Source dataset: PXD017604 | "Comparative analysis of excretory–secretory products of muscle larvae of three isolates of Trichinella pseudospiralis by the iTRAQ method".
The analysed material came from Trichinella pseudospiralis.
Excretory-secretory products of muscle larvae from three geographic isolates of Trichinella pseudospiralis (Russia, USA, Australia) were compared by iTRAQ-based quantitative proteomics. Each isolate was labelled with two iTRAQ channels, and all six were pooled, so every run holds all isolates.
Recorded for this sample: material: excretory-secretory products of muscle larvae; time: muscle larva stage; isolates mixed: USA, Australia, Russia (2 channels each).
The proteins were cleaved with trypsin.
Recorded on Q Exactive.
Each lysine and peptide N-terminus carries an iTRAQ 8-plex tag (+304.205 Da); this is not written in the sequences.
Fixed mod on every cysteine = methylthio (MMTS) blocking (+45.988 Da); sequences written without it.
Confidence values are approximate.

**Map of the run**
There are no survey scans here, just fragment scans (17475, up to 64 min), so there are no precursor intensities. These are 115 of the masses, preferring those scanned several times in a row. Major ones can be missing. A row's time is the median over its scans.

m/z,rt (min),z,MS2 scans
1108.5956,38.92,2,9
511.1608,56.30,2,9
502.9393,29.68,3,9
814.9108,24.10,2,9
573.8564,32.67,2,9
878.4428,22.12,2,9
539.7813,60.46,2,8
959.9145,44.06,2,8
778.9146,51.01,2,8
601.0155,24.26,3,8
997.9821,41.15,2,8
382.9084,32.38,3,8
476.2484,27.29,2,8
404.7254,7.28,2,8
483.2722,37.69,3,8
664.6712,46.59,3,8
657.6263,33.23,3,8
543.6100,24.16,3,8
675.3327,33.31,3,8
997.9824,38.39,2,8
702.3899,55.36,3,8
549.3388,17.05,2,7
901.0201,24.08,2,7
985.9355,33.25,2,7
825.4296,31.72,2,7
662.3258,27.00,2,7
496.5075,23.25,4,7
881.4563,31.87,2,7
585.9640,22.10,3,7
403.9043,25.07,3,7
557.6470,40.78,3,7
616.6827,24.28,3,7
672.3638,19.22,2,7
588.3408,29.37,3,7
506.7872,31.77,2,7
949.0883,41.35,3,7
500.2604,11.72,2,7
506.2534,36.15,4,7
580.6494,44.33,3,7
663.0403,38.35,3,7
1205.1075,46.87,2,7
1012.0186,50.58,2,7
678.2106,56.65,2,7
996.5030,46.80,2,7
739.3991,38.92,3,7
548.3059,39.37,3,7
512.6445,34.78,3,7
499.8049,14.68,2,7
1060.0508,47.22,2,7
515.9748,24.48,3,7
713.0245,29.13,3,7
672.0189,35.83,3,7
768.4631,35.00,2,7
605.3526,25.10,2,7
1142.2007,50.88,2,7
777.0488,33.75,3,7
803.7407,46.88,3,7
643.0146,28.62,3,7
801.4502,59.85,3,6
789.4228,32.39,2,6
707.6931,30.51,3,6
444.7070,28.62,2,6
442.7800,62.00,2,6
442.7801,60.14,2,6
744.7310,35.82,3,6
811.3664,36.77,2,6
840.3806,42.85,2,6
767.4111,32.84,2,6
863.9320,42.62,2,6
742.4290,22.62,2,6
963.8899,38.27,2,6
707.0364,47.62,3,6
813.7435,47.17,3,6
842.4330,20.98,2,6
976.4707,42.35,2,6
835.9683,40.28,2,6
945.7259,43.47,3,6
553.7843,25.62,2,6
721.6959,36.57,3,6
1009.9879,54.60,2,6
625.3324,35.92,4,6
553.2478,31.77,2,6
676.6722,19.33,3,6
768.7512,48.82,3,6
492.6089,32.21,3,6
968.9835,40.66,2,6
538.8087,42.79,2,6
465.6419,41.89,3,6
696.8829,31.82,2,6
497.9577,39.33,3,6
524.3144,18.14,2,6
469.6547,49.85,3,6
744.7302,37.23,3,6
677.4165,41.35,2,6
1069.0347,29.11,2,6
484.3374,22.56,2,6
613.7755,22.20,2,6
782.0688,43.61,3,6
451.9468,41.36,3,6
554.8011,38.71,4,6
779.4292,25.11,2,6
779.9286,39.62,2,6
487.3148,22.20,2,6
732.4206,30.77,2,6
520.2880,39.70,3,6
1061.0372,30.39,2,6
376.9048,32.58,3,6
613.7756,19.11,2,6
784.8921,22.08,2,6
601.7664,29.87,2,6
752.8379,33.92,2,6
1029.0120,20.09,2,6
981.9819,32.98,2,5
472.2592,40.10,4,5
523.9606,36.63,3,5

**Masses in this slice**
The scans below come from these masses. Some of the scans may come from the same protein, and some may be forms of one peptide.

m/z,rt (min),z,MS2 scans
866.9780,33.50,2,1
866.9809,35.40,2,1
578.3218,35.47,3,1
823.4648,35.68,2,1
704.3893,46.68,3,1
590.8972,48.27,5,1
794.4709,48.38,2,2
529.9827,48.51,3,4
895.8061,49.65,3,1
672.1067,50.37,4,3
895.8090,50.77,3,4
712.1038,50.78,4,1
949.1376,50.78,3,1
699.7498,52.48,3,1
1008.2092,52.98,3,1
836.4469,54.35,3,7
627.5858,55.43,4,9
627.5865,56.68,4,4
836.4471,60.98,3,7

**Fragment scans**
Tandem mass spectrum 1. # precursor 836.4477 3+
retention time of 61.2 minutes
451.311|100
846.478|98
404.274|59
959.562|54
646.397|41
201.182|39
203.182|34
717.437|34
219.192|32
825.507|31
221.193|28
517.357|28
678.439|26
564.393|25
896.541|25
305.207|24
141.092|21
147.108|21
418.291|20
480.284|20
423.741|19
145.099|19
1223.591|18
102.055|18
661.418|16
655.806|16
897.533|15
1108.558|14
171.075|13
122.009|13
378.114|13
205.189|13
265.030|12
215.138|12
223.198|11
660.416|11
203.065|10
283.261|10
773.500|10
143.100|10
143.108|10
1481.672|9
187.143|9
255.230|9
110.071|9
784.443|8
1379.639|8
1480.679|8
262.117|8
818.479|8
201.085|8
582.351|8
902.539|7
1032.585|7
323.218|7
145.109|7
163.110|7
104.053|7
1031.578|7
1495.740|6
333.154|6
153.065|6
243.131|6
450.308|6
Matched peaks: 451.311 -> y1, 564.393 -> y2, 678.439 -> y3, 825.507 -> y4, 896.541 -> y5, 404.274 -> b1, 517.357 -> b2, 646.397 -> b3, 717.437 -> b4, 846.478 -> b5, 959.562 -> b6, 1108.558 -> b7, 1223.591 -> b8, 661.418 -> y3-NH3, 1379.639 -> b10-H2O, 1480.679 -> b11-H2O, 818.479 -> a5, 187.143 -> internal TL-CO, 201.085 -> internal EA, 203.065 -> internal DS, 215.138 -> internal TL, 243.131 -> internal LE, 262.117 -> internal FN, 265.030 -> internal CD, 333.154 -> internal AFN, 378.114 -> internal LCD, 102.055 -> imm E, 305.207 -> cleaved tag, 1481.672 -> b11-H2O 13C
Best hit: VLEAELCDSSTLAFNIK - 99%
Source protein: Nudix hydrolase 6 (T4A_12454, A0A0V1ED69)

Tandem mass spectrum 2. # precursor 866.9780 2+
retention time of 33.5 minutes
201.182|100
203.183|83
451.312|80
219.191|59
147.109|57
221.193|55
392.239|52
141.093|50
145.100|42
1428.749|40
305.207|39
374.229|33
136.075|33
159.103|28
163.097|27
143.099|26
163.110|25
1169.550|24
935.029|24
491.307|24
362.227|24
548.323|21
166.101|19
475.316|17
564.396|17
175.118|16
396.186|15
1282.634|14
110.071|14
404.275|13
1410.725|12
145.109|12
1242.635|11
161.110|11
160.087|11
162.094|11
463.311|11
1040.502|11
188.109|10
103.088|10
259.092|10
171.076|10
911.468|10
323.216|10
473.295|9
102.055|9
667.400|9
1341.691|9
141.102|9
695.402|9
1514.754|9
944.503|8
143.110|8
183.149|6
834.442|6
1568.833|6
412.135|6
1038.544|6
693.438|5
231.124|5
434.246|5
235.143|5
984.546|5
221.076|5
Matched peaks: 451.312 -> y1, 564.396 -> y2, 693.438 -> y3, 1038.544 -> y6, 1242.635 -> y8, 1341.691 -> y9, 392.239 -> b1, 491.307 -> b2, 548.323 -> b3, 695.402 -> b4, 911.468 -> b6, 1040.502 -> b7, 1169.550 -> b8, 1282.634 -> b9, 473.295 -> b2-H2O, 463.311 -> a2, 667.400 -> a4, 102.055 -> imm E, 305.207 -> cleaved tag
Best hit: SVGFSEEEIK - 99%
Source protein: Nudix hydrolase 6 (T4A_12454, A0A0V1ED69)

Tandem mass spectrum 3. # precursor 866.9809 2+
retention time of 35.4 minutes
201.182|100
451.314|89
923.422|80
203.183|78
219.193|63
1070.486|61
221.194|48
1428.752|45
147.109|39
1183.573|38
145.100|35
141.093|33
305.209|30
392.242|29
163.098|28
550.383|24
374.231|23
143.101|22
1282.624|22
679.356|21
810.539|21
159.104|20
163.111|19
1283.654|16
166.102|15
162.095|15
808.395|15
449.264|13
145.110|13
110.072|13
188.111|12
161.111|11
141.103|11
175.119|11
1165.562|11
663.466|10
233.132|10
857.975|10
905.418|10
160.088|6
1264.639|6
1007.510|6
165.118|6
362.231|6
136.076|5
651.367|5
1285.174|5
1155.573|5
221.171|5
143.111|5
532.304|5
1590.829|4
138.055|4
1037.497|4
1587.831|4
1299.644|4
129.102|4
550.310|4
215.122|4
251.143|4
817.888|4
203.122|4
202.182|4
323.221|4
Matched peaks: 451.314 -> y1, 550.383 -> y2, 663.466 -> y3, 810.539 -> y4, 392.242 -> b1, 449.264 -> b2, 550.310 -> b3, 679.356 -> b4, 808.395 -> b5, 923.422 -> b6, 1070.486 -> b7, 1183.573 -> b8, 1282.624 -> b9, 532.304 -> b3-H2O, 905.418 -> b6-H2O, 1165.562 -> b8-H2O, 1264.639 -> b9-H2O, 1155.573 -> a8, 857.975 -> precursor-H2O 2+, 305.209 -> cleaved tag
Best hit: SGTEEDFLVK - 99%
Source protein: Nudix hydrolase 6 (T4A_12454, A0A0V1ED69)

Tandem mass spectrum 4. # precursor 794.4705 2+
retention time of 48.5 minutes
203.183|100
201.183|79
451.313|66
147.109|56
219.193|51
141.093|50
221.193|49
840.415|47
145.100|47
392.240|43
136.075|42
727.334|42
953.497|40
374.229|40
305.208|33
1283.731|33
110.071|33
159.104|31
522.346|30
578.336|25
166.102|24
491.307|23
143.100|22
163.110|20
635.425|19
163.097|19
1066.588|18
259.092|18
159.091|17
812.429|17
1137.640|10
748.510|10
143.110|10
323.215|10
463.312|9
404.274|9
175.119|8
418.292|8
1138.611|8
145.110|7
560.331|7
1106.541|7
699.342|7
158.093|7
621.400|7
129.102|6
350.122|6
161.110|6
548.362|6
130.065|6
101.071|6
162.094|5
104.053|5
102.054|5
Matched peaks: 451.313 -> y1, 522.346 -> y2, 635.425 -> y3, 748.510 -> y4, 392.240 -> b1, 491.307 -> b2, 578.336 -> b3, 727.334 -> b4, 840.415 -> b5, 953.497 -> b6, 1066.588 -> b7, 560.331 -> b3-H2O, 463.312 -> a2, 699.342 -> a4, 305.208 -> cleaved tag
Best hit: SVSCILLAK - 99%
Source protein: Nudix hydrolase 6 (T4A_12454, A0A0V1ED69)

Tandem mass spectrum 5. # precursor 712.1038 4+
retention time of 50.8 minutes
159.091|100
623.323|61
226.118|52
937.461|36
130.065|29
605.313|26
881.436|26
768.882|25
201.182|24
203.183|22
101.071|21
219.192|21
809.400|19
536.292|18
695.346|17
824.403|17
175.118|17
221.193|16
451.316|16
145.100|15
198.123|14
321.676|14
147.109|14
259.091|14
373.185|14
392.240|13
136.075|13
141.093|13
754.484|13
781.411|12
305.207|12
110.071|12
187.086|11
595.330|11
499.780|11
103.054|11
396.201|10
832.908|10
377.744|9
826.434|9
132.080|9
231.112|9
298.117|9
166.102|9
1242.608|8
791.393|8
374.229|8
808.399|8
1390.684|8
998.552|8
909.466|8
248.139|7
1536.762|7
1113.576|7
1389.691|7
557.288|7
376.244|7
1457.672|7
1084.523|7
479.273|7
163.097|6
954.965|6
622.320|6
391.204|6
Matched peaks: 175.118 -> y1, 754.484 -> y3, 377.744 -> y3 2+, 998.552 -> y5, 499.780 -> y5 2+, 1113.576 -> y6, 557.288 -> y6 2+, 1242.608 -> y7, 1389.691 -> y8, 695.346 -> y8 2+, 1536.762 -> y9, 768.882 -> y9 2+, 832.908 -> y10 2+, 881.436 -> y11 2+, 954.965 -> y12 2+, 392.240 -> b1, 479.273 -> b2, 536.292 -> b3, 623.323 -> b4, 809.400 -> b5, 937.461 -> b6, 1084.523 -> b7, 824.403 -> y10-NH3 2+, 605.313 -> b4-H2O, 791.393 -> b5-H2O, 595.330 -> a4, 781.411 -> a5, 909.466 -> a6, 198.123 -> internal PQ-CO, 226.118 -> internal PQ, 373.185 -> internal QFP, 101.071 -> imm Q, 159.091 -> imm W, 1390.684 -> y8 13C
Best hit: SSGSWQFPQFFEDEDFKR - 99%
Source protein: Nudix hydrolase 6 (T4A_12454, A0A0V1ED69)

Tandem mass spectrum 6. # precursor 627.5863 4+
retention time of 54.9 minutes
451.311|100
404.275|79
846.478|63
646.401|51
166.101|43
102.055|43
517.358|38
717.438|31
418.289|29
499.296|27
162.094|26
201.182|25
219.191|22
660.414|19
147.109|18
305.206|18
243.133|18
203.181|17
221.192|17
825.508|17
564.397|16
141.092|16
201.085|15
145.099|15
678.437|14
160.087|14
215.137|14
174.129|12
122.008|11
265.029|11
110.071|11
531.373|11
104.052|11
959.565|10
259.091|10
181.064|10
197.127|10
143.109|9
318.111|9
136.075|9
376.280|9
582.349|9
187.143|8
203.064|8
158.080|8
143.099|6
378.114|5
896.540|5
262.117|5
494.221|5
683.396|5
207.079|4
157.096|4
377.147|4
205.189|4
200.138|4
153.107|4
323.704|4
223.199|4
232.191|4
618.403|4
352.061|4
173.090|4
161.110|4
Same neutral mass as scan 1, in a different charge state, but 6 min earlier. Recurring here: scan 1's b4, b5, b6, y1, y2, y3, y4 and y5.
Matched peaks: 451.311 -> y1, 564.397 -> y2, 678.437 -> y3, 825.508 -> y4, 896.540 -> y5, 404.275 -> b1, 517.358 -> b2, 646.401 -> b3, 717.438 -> b4, 846.478 -> b5, 959.565 -> b6, 376.280 -> a1, 618.403 -> a3, 173.090 -> internal EA-CO, 187.143 -> internal TL-CO, 197.127 -> internal TL-H2O, 201.085 -> internal EA, 203.064 -> internal DS, 215.137 -> internal TL, 243.133 -> internal LE, 262.117 -> internal FN, 265.029 -> internal CD, 352.061 -> internal CDS, 378.114 -> internal LCD, 102.055 -> imm E
Best hit: VLEAELCDSSTLAFNIK - 99%
Source protein: Nudix hydrolase 6 (T4A_12454, A0A0V1ED69)

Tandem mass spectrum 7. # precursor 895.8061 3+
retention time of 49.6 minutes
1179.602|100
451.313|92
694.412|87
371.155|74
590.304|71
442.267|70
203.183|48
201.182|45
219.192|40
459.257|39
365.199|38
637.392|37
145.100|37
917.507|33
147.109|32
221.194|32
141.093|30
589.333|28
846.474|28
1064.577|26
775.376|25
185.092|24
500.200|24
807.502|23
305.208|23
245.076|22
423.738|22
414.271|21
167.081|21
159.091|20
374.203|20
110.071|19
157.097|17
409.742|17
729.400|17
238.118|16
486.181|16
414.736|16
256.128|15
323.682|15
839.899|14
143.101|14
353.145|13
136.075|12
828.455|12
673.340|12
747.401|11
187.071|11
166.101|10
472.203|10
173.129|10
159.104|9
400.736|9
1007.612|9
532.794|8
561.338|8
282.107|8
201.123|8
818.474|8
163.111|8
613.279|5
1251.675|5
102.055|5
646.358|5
Matched peaks: 451.313 -> y1, 637.392 -> y2, 694.412 -> y3, 807.502 -> y4, 1007.612 -> y6, 1251.675 -> y8, 442.267 -> b1, 589.333 -> b2, 646.358 -> b3, 323.682 -> b3 2+, 747.401 -> b4, 374.203 -> b4 2+, 846.474 -> b5, 423.738 -> b5 2+, 917.507 -> b6, 459.257 -> b6 2+, 1064.577 -> b7, 532.794 -> b7 2+, 1179.602 -> b8, 590.304 -> b8 2+, 775.376 -> b12 2+, 839.899 -> b13 2+, 729.400 -> b4-H2O, 365.199 -> b4-H2O 2+, 828.455 -> b5-H2O, 414.736 -> b5-H2O 2+, 673.340 -> b10-H2O 2+, 414.271 -> a1, 561.338 -> a2, 818.474 -> a5, 157.097 -> internal PS-CO, 167.081 -> internal PS-H2O, 173.129 -> internal TV-CO, 185.092 -> internal PS, 187.071 -> internal AN(+0.98), 201.123 -> internal TV, 238.118 -> internal PSA-H2O, 245.076 -> internal N(+0.98)E, 256.128 -> internal PSA, 371.155 -> internal DPSA, 613.279 -> internal PSAN(+0.98)EL, 102.055 -> imm E, 110.071 -> imm H, 159.091 -> imm W, 305.208 -> cleaved tag
Best hit: HFGTVAFDPSAN(+0.98)ELSLGWK - 98%
Source protein: Nudix hydrolase 6 (T4A_12454, A0A0V1ED69)

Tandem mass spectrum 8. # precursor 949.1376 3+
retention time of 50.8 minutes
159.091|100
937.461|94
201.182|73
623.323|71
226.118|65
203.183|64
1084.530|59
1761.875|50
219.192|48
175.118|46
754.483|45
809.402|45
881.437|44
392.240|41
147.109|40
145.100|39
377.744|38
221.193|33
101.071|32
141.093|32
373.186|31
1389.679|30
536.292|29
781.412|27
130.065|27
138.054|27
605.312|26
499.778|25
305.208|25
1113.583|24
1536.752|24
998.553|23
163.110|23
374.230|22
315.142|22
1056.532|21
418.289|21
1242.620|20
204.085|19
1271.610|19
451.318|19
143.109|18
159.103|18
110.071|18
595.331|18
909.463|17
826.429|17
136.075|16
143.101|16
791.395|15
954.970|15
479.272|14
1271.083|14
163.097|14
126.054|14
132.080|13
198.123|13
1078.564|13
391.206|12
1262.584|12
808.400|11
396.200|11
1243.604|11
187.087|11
Same neutral mass as scan 5, in a different charge state and at about the same time. The peaks in common include scan 5's y5, y5 2+, y6, y7, y8, y9, y11 2+ and y12 2+.
Matched peaks: 175.118 -> y1, 754.483 -> y3, 377.744 -> y3 2+, 998.553 -> y5, 499.778 -> y5 2+, 1113.583 -> y6, 1242.620 -> y7, 1389.679 -> y8, 1536.752 -> y9, 1761.875 -> y11, 881.437 -> y11 2+, 954.970 -> y12 2+, 392.240 -> b1, 479.272 -> b2, 536.292 -> b3, 623.323 -> b4, 809.402 -> b5, 937.461 -> b6, 1084.530 -> b7, 605.312 -> b4-H2O, 791.395 -> b5-H2O, 595.331 -> a4, 781.412 -> a5, 909.463 -> a6, 1056.532 -> a7, 198.123 -> internal PQ-CO, 226.118 -> internal PQ, 315.142 -> internal WQ, 373.186 -> internal QFP, 101.071 -> imm Q, 159.091 -> imm W
Best hit: SSGSWQFPQFFEDEDFKR - 99%
Source protein: Nudix hydrolase 6 (T4A_12454, A0A0V1ED69)

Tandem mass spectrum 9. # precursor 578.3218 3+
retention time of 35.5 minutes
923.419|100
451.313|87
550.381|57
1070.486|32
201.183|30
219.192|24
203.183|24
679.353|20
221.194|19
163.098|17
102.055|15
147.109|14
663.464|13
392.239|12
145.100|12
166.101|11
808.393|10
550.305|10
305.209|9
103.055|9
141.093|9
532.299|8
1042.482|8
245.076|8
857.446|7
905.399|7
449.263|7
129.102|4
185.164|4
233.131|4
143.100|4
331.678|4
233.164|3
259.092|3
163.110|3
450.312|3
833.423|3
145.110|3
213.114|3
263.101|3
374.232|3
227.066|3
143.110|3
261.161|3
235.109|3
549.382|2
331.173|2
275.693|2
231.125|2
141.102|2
The same neutral mass as scan 3, at another charge and at about the same time. Recurring here: scan 3's b3, b4, b5, b6, b7, y1, y2 and y3.
Matched peaks: 451.313 -> y1, 550.381 -> y2, 275.693 -> y2 2+, 663.464 -> y3, 392.239 -> b1, 449.263 -> b2, 550.305 -> b3, 679.353 -> b4, 808.393 -> b5, 923.419 -> b6, 1070.486 -> b7, 532.299 -> b3-H2O, 905.399 -> b6-H2O, 227.066 -> internal ED-H2O, 245.076 -> internal ED, 259.092 -> internal EE, 263.101 -> internal DF, 102.055 -> imm E, 305.209 -> cleaved tag
Best hit: SGTEEDFLVK - 99%
Source protein: Nudix hydrolase 6 (T4A_12454, A0A0V1ED69)

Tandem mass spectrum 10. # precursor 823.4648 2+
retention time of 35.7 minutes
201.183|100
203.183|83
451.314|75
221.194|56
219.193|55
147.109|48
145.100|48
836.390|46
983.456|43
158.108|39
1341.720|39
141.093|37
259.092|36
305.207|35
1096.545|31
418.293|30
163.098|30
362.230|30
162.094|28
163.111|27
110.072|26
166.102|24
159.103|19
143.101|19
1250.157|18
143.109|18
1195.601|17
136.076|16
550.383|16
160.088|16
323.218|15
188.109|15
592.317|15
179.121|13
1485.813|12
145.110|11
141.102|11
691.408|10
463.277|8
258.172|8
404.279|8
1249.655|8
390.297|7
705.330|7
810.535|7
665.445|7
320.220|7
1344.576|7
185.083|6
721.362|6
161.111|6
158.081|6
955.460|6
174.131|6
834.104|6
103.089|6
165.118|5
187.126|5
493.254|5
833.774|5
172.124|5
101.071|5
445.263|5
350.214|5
Against scan 9, this peptide measures about 87.03 Da lighter. Recurring here: scan 9's y1 and y2. Moved by the same mass: scan 9's b2 to 362.230 (b1 here), b3 to 463.277 (b2 here), b4 to 592.317 (b3 here), b5 to 721.362 (b4 here), b6 to 836.390 (b5 here).
Matched peaks: 451.314 -> y1, 550.383 -> y2, 810.535 -> y4, 362.230 -> b1, 463.277 -> b2, 592.317 -> b3, 721.362 -> b4, 836.390 -> b5, 983.456 -> b6, 1096.545 -> b7, 1195.601 -> b8, 445.263 -> b2-H2O, 955.460 -> a6
Best hit: GTEEDFLVK - 99%
Source protein: Nudix hydrolase 6 (T4A_12454, A0A0V1ED69)

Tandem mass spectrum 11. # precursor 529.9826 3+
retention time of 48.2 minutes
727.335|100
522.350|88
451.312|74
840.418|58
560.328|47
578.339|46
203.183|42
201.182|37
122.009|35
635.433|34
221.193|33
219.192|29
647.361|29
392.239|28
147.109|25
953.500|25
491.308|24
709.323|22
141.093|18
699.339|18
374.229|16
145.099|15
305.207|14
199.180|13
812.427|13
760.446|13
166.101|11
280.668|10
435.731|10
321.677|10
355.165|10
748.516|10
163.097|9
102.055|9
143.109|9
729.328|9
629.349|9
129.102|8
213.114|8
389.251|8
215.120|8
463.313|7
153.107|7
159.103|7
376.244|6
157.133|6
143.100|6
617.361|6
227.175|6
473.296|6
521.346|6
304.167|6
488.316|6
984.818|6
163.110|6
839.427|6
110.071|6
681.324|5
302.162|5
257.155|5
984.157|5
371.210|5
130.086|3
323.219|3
Same neutral mass as scan 4, at another charge and at about the same time. Recurring here: scan 4's b3, b4, b5, b6, y1, y2, y3 and y4.
Matched peaks: 451.312 -> y1, 522.350 -> y2, 635.433 -> y3, 748.516 -> y4, 392.239 -> b1, 491.308 -> b2, 578.339 -> b3, 727.335 -> b4, 840.418 -> b5, 953.500 -> b6, 473.296 -> b2-H2O, 560.328 -> b3-H2O, 709.323 -> b4-H2O, 463.313 -> a2, 699.339 -> a4, 812.427 -> a5, 199.180 -> internal IL-CO, 227.175 -> internal IL, 305.207 -> cleaved tag
Best hit: SVSCILLAK - 99%
Source protein: Nudix hydrolase 6 (T4A_12454, A0A0V1ED69)

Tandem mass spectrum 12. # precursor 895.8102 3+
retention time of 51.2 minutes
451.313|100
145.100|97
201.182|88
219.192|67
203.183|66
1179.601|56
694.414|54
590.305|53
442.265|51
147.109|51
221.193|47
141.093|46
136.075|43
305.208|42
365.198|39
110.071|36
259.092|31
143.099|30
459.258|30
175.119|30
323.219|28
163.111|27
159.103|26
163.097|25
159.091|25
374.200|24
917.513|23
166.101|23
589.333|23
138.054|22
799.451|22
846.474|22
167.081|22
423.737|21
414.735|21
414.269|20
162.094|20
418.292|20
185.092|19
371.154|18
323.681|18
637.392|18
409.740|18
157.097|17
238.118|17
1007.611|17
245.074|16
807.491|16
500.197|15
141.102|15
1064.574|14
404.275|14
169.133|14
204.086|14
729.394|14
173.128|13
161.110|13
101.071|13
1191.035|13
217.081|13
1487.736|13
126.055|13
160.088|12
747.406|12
Matched peaks: 451.313 -> y1, 637.392 -> y2, 694.414 -> y3, 807.491 -> y4, 1007.611 -> y6, 442.265 -> b1, 589.333 -> b2, 323.681 -> b3 2+, 747.406 -> b4, 374.200 -> b4 2+, 846.474 -> b5, 423.737 -> b5 2+, 917.513 -> b6, 459.258 -> b6 2+, 1064.574 -> b7, 1179.601 -> b8, 590.305 -> b8 2+, 729.394 -> b4-H2O, 365.198 -> b4-H2O 2+, 414.735 -> b5-H2O 2+, 414.269 -> a1, 371.154 -> internal DPSA, 110.071 -> imm H, 159.091 -> imm W, 305.208 -> cleaved tag
Best hit: HFGTVAFDPSANELSLGWK with an M+1 precursor - 70%; HFGTVAFDPSAN(+0.98)ELSLGWK - 25%
A deamidated peptide is hard to tell from a heavier isotope of the unmodified one.
Source protein: Nudix hydrolase 6 (T4A_12454, A0A0V1ED69)

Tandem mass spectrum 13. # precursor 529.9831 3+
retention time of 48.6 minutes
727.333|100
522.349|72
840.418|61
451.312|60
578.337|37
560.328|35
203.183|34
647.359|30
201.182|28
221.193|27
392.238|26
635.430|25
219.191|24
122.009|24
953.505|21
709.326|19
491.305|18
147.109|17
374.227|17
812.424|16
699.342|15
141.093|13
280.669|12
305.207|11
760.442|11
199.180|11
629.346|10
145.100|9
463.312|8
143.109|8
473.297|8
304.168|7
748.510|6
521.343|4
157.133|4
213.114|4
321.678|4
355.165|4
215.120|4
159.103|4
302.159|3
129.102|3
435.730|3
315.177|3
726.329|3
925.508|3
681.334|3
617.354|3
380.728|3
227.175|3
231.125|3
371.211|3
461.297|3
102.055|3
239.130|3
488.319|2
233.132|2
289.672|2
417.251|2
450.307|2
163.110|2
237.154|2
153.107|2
Same neutral mass as scan 4, in a different charge state and at about the same time. Recurring here: scan 4's b3, b4, b5, b6, y1, y2, y3 and y4.
Matched peaks: 451.312 -> y1, 522.349 -> y2, 635.430 -> y3, 748.510 -> y4, 392.238 -> b1, 491.305 -> b2, 578.337 -> b3, 727.333 -> b4, 840.418 -> b5, 953.505 -> b6, 473.297 -> b2-H2O, 560.328 -> b3-H2O, 709.326 -> b4-H2O, 463.312 -> a2, 699.342 -> a4, 812.424 -> a5, 925.508 -> a6, 305.207 -> cleaved tag
Best hit: SVSCILLAK - 99%
Source protein: Nudix hydrolase 6 (T4A_12454, A0A0V1ED69)

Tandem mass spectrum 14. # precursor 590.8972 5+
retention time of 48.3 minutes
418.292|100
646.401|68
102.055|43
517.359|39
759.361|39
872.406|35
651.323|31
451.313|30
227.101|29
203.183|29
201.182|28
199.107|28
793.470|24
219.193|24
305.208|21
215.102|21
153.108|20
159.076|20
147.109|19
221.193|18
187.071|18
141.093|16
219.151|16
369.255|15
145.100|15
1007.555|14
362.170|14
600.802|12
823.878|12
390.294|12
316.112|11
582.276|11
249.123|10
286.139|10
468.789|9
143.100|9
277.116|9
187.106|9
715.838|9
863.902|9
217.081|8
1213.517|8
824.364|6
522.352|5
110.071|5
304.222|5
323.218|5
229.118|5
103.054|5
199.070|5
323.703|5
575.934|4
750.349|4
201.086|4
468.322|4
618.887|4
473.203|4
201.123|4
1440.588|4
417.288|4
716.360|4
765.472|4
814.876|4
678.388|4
Matched peaks: 451.313 -> y1, 468.789 -> y5 2+, 600.802 -> y7 2+, 651.323 -> y8 2+, 715.838 -> y9 2+, 759.361 -> y10 2+, 823.878 -> y11 2+, 872.406 -> y12 2+, 418.292 -> b1, 517.359 -> b2, 646.401 -> b3, 793.470 -> b4, 1007.555 -> b6, 750.349 -> y10-H2O 2+, 814.876 -> y11-H2O 2+, 863.902 -> y12-NH3 2+, 390.294 -> a1, 765.472 -> a4, 159.076 -> internal DA-CO, 187.071 -> internal DA, 187.106 -> internal VD-CO, 199.070 -> internal ES-H2O, 199.107 -> internal EP-CO, 201.086 -> internal AE, 201.123 -> internal SL, 215.102 -> internal VD, 217.081 -> internal ES, 227.101 -> internal EP, 229.118 -> internal VE, 249.123 -> internal EF-CO, 277.116 -> internal EF, 286.139 -> internal VDA, 316.112 -> internal DAE, 362.170 -> internal FVD, 102.055 -> imm E, 305.208 -> cleaved tag
Best hit: LVEFVDAEPESETCDRESLK - 99%
Source protein: Nudix hydrolase 6 (T4A_12454, A0A0V1ED69)

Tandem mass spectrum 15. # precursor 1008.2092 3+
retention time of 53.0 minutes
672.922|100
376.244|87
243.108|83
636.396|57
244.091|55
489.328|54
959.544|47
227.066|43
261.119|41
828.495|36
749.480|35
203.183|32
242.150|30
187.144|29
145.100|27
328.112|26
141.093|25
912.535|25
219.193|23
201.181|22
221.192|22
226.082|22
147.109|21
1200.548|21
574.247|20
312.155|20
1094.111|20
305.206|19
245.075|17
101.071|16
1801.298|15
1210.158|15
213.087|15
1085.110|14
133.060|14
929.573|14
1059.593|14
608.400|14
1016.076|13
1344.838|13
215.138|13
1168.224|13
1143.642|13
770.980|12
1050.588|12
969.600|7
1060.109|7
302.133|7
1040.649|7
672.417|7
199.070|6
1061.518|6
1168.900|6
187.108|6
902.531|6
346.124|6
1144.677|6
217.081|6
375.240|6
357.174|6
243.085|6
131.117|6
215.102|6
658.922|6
Matched peaks: 133.060 -> y1, 261.119 -> y2, 376.244 -> b1, 489.328 -> b2, 636.396 -> b3, 749.480 -> b4, 912.535 -> b5, 1344.838 -> b6, 672.922 -> b6 2+, 770.980 -> b8 2+, 828.495 -> b9 2+, 959.544 -> b11 2+, 1016.076 -> b12 2+, 1059.593 -> b13 2+, 1210.158 -> b16 2+, 243.108 -> y2-H2O, 244.091 -> y2-NH3, 357.174 -> y3-NH3, 1050.588 -> b13-H2O 2+, 1094.111 -> b14-H2O 2+, 1143.642 -> b15-H2O 2+, 608.400 -> a3, 187.108 -> internal SV, 187.144 -> internal TL-CO, 215.102 -> internal VD, 215.138 -> internal TL, 217.081 -> internal DE-CO, 227.066 -> internal DE-H2O, 242.150 -> internal LQ, 245.075 -> internal DE, 302.133 -> internal SVD, 312.155 -> internal PVD, 574.247 -> internal PVDFD, 101.071 -> imm Q
Best hit: ALFLYKPVDFDLSSVDETLQN - 99%
Source protein: Nudix hydrolase 6 (T4A_12454, A0A0V1ED69)

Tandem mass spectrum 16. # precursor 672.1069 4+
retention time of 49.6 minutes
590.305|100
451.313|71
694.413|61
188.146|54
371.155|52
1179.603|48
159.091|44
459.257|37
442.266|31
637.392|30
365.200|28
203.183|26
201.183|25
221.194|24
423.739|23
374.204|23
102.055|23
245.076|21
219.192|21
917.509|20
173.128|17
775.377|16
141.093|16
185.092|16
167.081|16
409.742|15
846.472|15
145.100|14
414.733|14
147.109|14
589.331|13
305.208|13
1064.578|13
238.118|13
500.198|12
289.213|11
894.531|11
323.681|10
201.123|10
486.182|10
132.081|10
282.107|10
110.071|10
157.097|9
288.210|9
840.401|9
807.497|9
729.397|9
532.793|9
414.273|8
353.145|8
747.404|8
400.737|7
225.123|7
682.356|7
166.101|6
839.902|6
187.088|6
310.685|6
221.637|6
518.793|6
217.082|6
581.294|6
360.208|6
Same neutral mass as scan 7, in a different charge state and at about the same time. Shared peaks include that scan's b8, b8 2+, b12 2+, b13 2+, y1, y2, y3 and y4.
Matched peaks: 451.313 -> y1, 637.392 -> y2, 694.413 -> y3, 807.497 -> y4, 894.531 -> y5, 442.266 -> b1, 221.637 -> b1 2+, 589.331 -> b2, 323.681 -> b3 2+, 747.404 -> b4, 374.204 -> b4 2+, 846.472 -> b5, 423.739 -> b5 2+, 917.509 -> b6, 459.257 -> b6 2+, 1064.578 -> b7, 532.793 -> b7 2+, 1179.603 -> b8, 590.305 -> b8 2+, 775.377 -> b12 2+, 839.902 -> b13 2+, 310.685 -> y2-NH3 2+, 729.397 -> b4-H2O, 365.200 -> b4-H2O 2+, 414.733 -> b5-H2O 2+, 581.294 -> b8-H2O 2+, 414.273 -> a1, 157.097 -> internal PS-CO, 167.081 -> internal PS-H2O, 173.128 -> internal TV-CO, 185.092 -> internal PS, 201.123 -> internal TV, 217.082 -> internal N(+0.98)E-CO, 245.076 -> internal N(+0.98)E, 371.155 -> internal DPSA, 500.198 -> internal PSAN(+0.98)E, 102.055 -> imm E, 110.071 -> imm H, 159.091 -> imm W, 305.208 -> cleaved tag, 840.401 -> b13 2+ 13C
Best hit: HFGTVAFDPSAN(+0.98)ELSLGWK - 90%
Source protein: Nudix hydrolase 6 (T4A_12454, A0A0V1ED69)

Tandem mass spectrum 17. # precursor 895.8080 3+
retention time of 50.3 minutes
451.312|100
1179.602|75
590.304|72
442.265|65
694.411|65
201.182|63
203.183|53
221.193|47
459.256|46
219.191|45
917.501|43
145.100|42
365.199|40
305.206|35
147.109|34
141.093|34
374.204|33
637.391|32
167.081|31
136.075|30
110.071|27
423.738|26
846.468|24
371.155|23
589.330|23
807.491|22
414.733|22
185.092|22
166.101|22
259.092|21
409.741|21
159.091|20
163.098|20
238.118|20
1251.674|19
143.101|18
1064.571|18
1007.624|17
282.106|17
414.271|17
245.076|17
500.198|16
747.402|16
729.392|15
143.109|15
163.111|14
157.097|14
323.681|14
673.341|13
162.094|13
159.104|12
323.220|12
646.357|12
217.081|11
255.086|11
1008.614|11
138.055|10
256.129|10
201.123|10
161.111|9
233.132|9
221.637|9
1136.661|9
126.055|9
Same neutral mass as scan 16, at another charge. Recurring here: that scan's b6 2+, b7, b8, b8 2+, y1, y2, y3 and y4.
Matched peaks: 451.312 -> y1, 637.391 -> y2, 694.411 -> y3, 807.491 -> y4, 1136.661 -> y7, 1251.674 -> y8, 442.265 -> b1, 221.637 -> b1 2+, 589.330 -> b2, 646.357 -> b3, 323.681 -> b3 2+, 747.402 -> b4, 374.204 -> b4 2+, 846.468 -> b5, 423.738 -> b5 2+, 917.501 -> b6, 459.256 -> b6 2+, 1064.571 -> b7, 1179.602 -> b8, 590.304 -> b8 2+, 729.392 -> b4-H2O, 365.199 -> b4-H2O 2+, 414.733 -> b5-H2O 2+, 673.341 -> b10-H2O 2+, 414.271 -> a1, 157.097 -> internal PS-CO, 167.081 -> internal PS-H2O, 185.092 -> internal PS, 201.123 -> internal TV, 217.081 -> internal N(+0.98)E-CO, 238.118 -> internal PSA-H2O, 245.076 -> internal N(+0.98)E, 256.129 -> internal PSA, 371.155 -> internal DPSA, 110.071 -> imm H, 159.091 -> imm W
Best hit: HFGTVAFDPSAN(+0.98)ELSLGWK - 90%
Source protein: Nudix hydrolase 6 (T4A_12454, A0A0V1ED69)

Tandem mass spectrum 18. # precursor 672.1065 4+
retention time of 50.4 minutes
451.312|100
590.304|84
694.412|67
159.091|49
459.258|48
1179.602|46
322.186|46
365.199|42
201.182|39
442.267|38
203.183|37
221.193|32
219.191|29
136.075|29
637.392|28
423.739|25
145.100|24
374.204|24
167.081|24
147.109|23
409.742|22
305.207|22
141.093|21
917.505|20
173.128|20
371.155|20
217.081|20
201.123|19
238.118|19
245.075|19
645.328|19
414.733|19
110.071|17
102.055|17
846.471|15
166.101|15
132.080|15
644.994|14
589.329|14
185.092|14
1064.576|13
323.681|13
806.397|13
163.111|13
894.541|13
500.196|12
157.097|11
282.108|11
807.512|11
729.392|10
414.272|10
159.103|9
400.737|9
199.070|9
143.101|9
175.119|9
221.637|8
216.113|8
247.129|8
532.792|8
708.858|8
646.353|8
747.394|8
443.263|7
The same neutral mass as scan 7, at another charge. Recurring here: that scan's b6 2+, b7, b7 2+, b8, b8 2+, y1, y2 and y3.
Matched peaks: 451.312 -> y1, 637.392 -> y2, 694.412 -> y3, 442.267 -> b1, 221.637 -> b1 2+, 589.329 -> b2, 646.353 -> b3, 323.681 -> b3 2+, 747.394 -> b4, 374.204 -> b4 2+, 846.471 -> b5, 423.739 -> b5 2+, 917.505 -> b6, 459.258 -> b6 2+, 1064.576 -> b7, 532.792 -> b7 2+, 1179.602 -> b8, 590.304 -> b8 2+, 729.392 -> b4-H2O, 365.199 -> b4-H2O 2+, 414.733 -> b5-H2O 2+, 708.858 -> b11-H2O 2+, 414.272 -> a1, 157.097 -> internal PS-CO, 167.081 -> internal PS-H2O, 173.128 -> internal TV-CO, 185.092 -> internal PS, 201.123 -> internal TV, 217.081 -> internal N(+0.98)E-CO, 245.075 -> internal N(+0.98)E, 371.155 -> internal DPSA, 500.196 -> internal PSAN(+0.98)E, 102.055 -> imm E, 110.071 -> imm H, 159.091 -> imm W, 305.207 -> cleaved tag
Best hit: HFGTVAFDPSAN(+0.98)ELSLGWK - 85%; HFGTVAFDPSANELSLGWK with an M+1 precursor - 5%
A deamidated peptide is hard to tell from a heavier isotope of the unmodified one.
Source protein: Nudix hydrolase 6 (T4A_12454, A0A0V1ED69)

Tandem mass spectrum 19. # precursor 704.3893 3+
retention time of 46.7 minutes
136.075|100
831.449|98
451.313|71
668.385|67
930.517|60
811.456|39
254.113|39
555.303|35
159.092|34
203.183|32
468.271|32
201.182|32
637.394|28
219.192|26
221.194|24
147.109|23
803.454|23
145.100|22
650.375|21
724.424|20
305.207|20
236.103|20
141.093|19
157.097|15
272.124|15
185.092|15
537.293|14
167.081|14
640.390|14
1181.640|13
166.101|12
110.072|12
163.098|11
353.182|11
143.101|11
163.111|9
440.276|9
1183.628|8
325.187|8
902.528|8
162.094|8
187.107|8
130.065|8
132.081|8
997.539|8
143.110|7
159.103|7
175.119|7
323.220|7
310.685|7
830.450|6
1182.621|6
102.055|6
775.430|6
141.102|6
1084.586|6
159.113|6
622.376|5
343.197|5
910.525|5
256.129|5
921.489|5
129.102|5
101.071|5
Matched peaks: 451.313 -> y1, 637.394 -> y2, 724.424 -> y3, 811.456 -> y4, 910.525 -> y5, 1084.586 -> y7, 1181.640 -> y8, 468.271 -> b1, 555.303 -> b2, 668.385 -> b3, 831.449 -> b4, 930.517 -> b5, 310.685 -> y2-NH3 2+, 537.293 -> b2-H2O, 650.375 -> b3-H2O, 1183.628 -> b8-H2O, 440.276 -> a1, 640.390 -> a3, 803.454 -> a4, 902.528 -> a5, 157.097 -> internal PS-CO, 159.113 -> internal SV-CO, 167.081 -> internal PS-H2O, 185.092 -> internal PS, 187.107 -> internal SV, 254.113 -> internal PSS-H2O, 272.124 -> internal PSS, 136.075 -> imm Y, 159.092 -> imm W
Best hit: YSLYVPSSVSSWK - 99%
Source protein: Nudix hydrolase 6 (T4A_12454, A0A0V1ED69)

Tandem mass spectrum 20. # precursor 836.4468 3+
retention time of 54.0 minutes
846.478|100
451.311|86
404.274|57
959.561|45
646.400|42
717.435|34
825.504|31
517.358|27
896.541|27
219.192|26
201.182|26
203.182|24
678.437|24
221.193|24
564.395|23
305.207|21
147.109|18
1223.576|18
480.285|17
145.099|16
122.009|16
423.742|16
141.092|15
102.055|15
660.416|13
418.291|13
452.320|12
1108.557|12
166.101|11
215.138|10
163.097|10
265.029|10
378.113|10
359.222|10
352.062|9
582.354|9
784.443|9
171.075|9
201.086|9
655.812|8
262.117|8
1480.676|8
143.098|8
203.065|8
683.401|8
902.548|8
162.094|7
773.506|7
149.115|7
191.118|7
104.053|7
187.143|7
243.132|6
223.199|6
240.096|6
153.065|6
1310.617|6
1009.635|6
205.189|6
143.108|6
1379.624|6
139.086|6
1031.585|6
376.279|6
Same neutral mass as scan 6, in a different charge state. Shared peaks include scan 6's b4, b5, b6, y1, y2, y3, y4 and y5.
Matched peaks: 451.311 -> y1, 564.395 -> y2, 678.437 -> y3, 825.504 -> y4, 896.541 -> y5, 404.274 -> b1, 517.358 -> b2, 646.400 -> b3, 717.435 -> b4, 846.478 -> b5, 959.561 -> b6, 1108.557 -> b7, 1223.576 -> b8, 1310.617 -> b9, 1379.624 -> b10-H2O, 1480.676 -> b11-H2O, 376.279 -> a1, 187.143 -> internal TL-CO, 201.086 -> internal EA, 203.065 -> internal DS, 215.138 -> internal TL, 243.132 -> internal LE, 262.117 -> internal FN, 265.029 -> internal CD, 352.062 -> internal CDS, 378.113 -> internal LCD, 102.055 -> imm E, 305.207 -> cleaved tag
Best hit: VLEAELCDSSTLAFNIK - 99%
Source protein: Nudix hydrolase 6 (T4A_12454, A0A0V1ED69)

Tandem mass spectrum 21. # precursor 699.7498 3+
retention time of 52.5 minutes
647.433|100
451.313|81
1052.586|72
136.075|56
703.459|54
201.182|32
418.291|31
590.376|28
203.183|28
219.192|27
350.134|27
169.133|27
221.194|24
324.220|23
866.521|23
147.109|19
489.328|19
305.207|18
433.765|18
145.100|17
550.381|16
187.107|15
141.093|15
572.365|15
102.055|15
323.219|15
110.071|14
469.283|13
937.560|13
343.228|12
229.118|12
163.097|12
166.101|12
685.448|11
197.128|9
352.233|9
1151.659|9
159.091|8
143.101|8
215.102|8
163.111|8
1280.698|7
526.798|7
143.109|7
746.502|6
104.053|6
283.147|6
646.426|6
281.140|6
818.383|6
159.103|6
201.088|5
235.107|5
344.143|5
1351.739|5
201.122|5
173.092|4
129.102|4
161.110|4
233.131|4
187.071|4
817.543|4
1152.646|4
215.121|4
Matched peaks: 451.313 -> y1, 550.381 -> y2, 647.433 -> y3, 324.220 -> y3 2+, 746.502 -> y4, 817.543 -> y5, 418.291 -> b1, 489.328 -> b2, 590.376 -> b3, 703.459 -> b4, 866.521 -> b5, 937.560 -> b6, 1052.586 -> b7, 1151.659 -> b8, 1280.698 -> b9, 1351.739 -> b10, 572.365 -> b3-H2O, 685.448 -> b4-H2O, 169.133 -> internal VP-CO, 173.092 -> internal AT, 187.071 -> internal AD, 187.107 -> internal DV-CO, 197.128 -> internal VP, 201.122 -> internal VE-CO, 215.102 -> internal DV, 229.118 -> internal VE, 235.107 -> internal YA, 344.143 -> internal DVE, 350.134 -> internal YAD, 102.055 -> imm E, 136.075 -> imm Y, 305.207 -> cleaved tag
Best hit: LATIYADVEAVPVK - 99%
Source protein: Nudix hydrolase 6 (T4A_12454, A0A0V1ED69)

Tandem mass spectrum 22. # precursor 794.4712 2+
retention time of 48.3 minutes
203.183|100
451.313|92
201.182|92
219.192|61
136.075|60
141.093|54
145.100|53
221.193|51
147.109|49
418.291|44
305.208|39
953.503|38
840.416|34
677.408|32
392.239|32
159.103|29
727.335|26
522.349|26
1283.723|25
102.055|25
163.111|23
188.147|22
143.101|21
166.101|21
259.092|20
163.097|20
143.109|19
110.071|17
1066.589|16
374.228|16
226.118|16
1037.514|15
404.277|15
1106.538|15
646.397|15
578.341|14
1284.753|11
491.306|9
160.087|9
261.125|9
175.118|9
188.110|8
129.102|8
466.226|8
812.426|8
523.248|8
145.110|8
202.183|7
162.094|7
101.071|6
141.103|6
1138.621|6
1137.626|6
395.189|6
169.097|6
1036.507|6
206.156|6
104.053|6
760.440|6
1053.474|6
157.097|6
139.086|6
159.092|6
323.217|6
Same neutral mass as scan 13, in a different charge state and at about the same time. Shared peaks include scan 13's b1, b2, b3, b4, b5, b6, y1 and y2.
Matched peaks: 451.313 -> y1, 522.349 -> y2, 392.239 -> b1, 491.306 -> b2, 578.341 -> b3, 727.335 -> b4, 840.416 -> b5, 953.503 -> b6, 1066.589 -> b7, 1137.626 -> b8, 812.426 -> a5, 305.208 -> cleaved tag, 1138.621 -> b8 13C
Best hit: SVSCILLAK - 99%
Source protein: Nudix hydrolase 6 (T4A_12454, A0A0V1ED69)

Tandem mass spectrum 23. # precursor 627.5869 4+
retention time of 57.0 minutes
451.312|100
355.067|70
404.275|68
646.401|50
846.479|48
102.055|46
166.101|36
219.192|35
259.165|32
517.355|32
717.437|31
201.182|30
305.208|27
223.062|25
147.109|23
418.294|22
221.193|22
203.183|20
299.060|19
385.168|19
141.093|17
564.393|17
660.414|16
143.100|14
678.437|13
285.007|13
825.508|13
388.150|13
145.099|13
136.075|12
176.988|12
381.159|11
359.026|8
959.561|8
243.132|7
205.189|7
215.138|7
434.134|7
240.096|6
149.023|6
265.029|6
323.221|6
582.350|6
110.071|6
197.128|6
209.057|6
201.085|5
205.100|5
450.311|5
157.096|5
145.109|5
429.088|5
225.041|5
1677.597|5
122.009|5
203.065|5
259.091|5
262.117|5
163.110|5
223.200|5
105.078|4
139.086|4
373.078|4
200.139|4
The same neutral mass as scan 20, at another charge, but 3 min later. The peaks in common include that scan's b3, b4, b5, b6, y1, y2, y3 and y4.
Matched peaks: 451.312 -> y1, 564.393 -> y2, 678.437 -> y3, 825.508 -> y4, 404.275 -> b1, 517.355 -> b2, 646.401 -> b3, 717.437 -> b4, 846.479 -> b5, 959.561 -> b6, 102.055 -> imm E, 305.208 -> cleaved tag
Best hit: VLEAELCDSSTLAFNIK - 99%
Source protein: Nudix hydrolase 6 (T4A_12454, A0A0V1ED69)

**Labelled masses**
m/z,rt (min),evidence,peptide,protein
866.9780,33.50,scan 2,SVGFSEEEIK,Nudix hydrolase 6 (A0A0V1ED69)
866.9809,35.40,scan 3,SGTEEDFLVK,Nudix hydrolase 6 (A0A0V1ED69)
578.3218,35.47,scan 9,SGTEEDFLVK,Nudix hydrolase 6 (A0A0V1ED69)
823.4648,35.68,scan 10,GTEEDFLVK,Nudix hydrolase 6 (A0A0V1ED69)
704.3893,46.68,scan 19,YSLYVPSSVSSWK,Nudix hydrolase 6 (A0A0V1ED69)
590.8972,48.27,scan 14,LVEFVDAEPESETCDRESLK,Nudix hydrolase 6 (A0A0V1ED69)
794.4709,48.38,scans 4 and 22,SVSCILLAK,Nudix hydrolase 6 (A0A0V1ED69)
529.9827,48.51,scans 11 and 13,SVSCILLAK,Nudix hydrolase 6 (A0A0V1ED69)
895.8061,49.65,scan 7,HFGTVAFDPSAN(+0.98)ELSLGWK,Nudix hydrolase 6 (A0A0V1ED69)
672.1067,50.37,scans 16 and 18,HFGTVAFDPSAN(+0.98)ELSLGWK,Nudix hydrolase 6 (A0A0V1ED69)
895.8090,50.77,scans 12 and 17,HFGTVAFDPSAN(+0.98)ELSLGWK,Nudix hydrolase 6 (A0A0V1ED69)
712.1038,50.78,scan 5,SSGSWQFPQFFEDEDFKR,Nudix hydrolase 6 (A0A0V1ED69)
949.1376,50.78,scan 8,SSGSWQFPQFFEDEDFKR,Nudix hydrolase 6 (A0A0V1ED69)
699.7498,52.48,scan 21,LATIYADVEAVPVK,Nudix hydrolase 6 (A0A0V1ED69)
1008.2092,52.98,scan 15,ALFLYKPVDFDLSSVDETLQN,Nudix hydrolase 6 (A0A0V1ED69)
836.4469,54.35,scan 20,VLEAELCDSSTLAFNIK,Nudix hydrolase 6 (A0A0V1ED69)
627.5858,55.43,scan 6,VLEAELCDSSTLAFNIK,Nudix hydrolase 6 (A0A0V1ED69)
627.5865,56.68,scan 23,VLEAELCDSSTLAFNIK,Nudix hydrolase 6 (A0A0V1ED69)
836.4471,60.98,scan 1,VLEAELCDSSTLAFNIK,Nudix hydrolase 6 (A0A0V1ED69)

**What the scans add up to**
- Scans 1, 2, 3, 4, 5, 6, 7, 8, 9, 10, 11, 12, 13, 14, 15, 16, 17, 18, 19, 20, 21, 22 and 23: 11 peptides of Nudix hydrolase 6 (T4A_12454, A0A0V1ED69). These scans cover residues 60-79, 104-113, 138-154, 183-191, 231-243, 245-265, 307-324, 341-350, 353-366 and 393-411 of its 497 residues.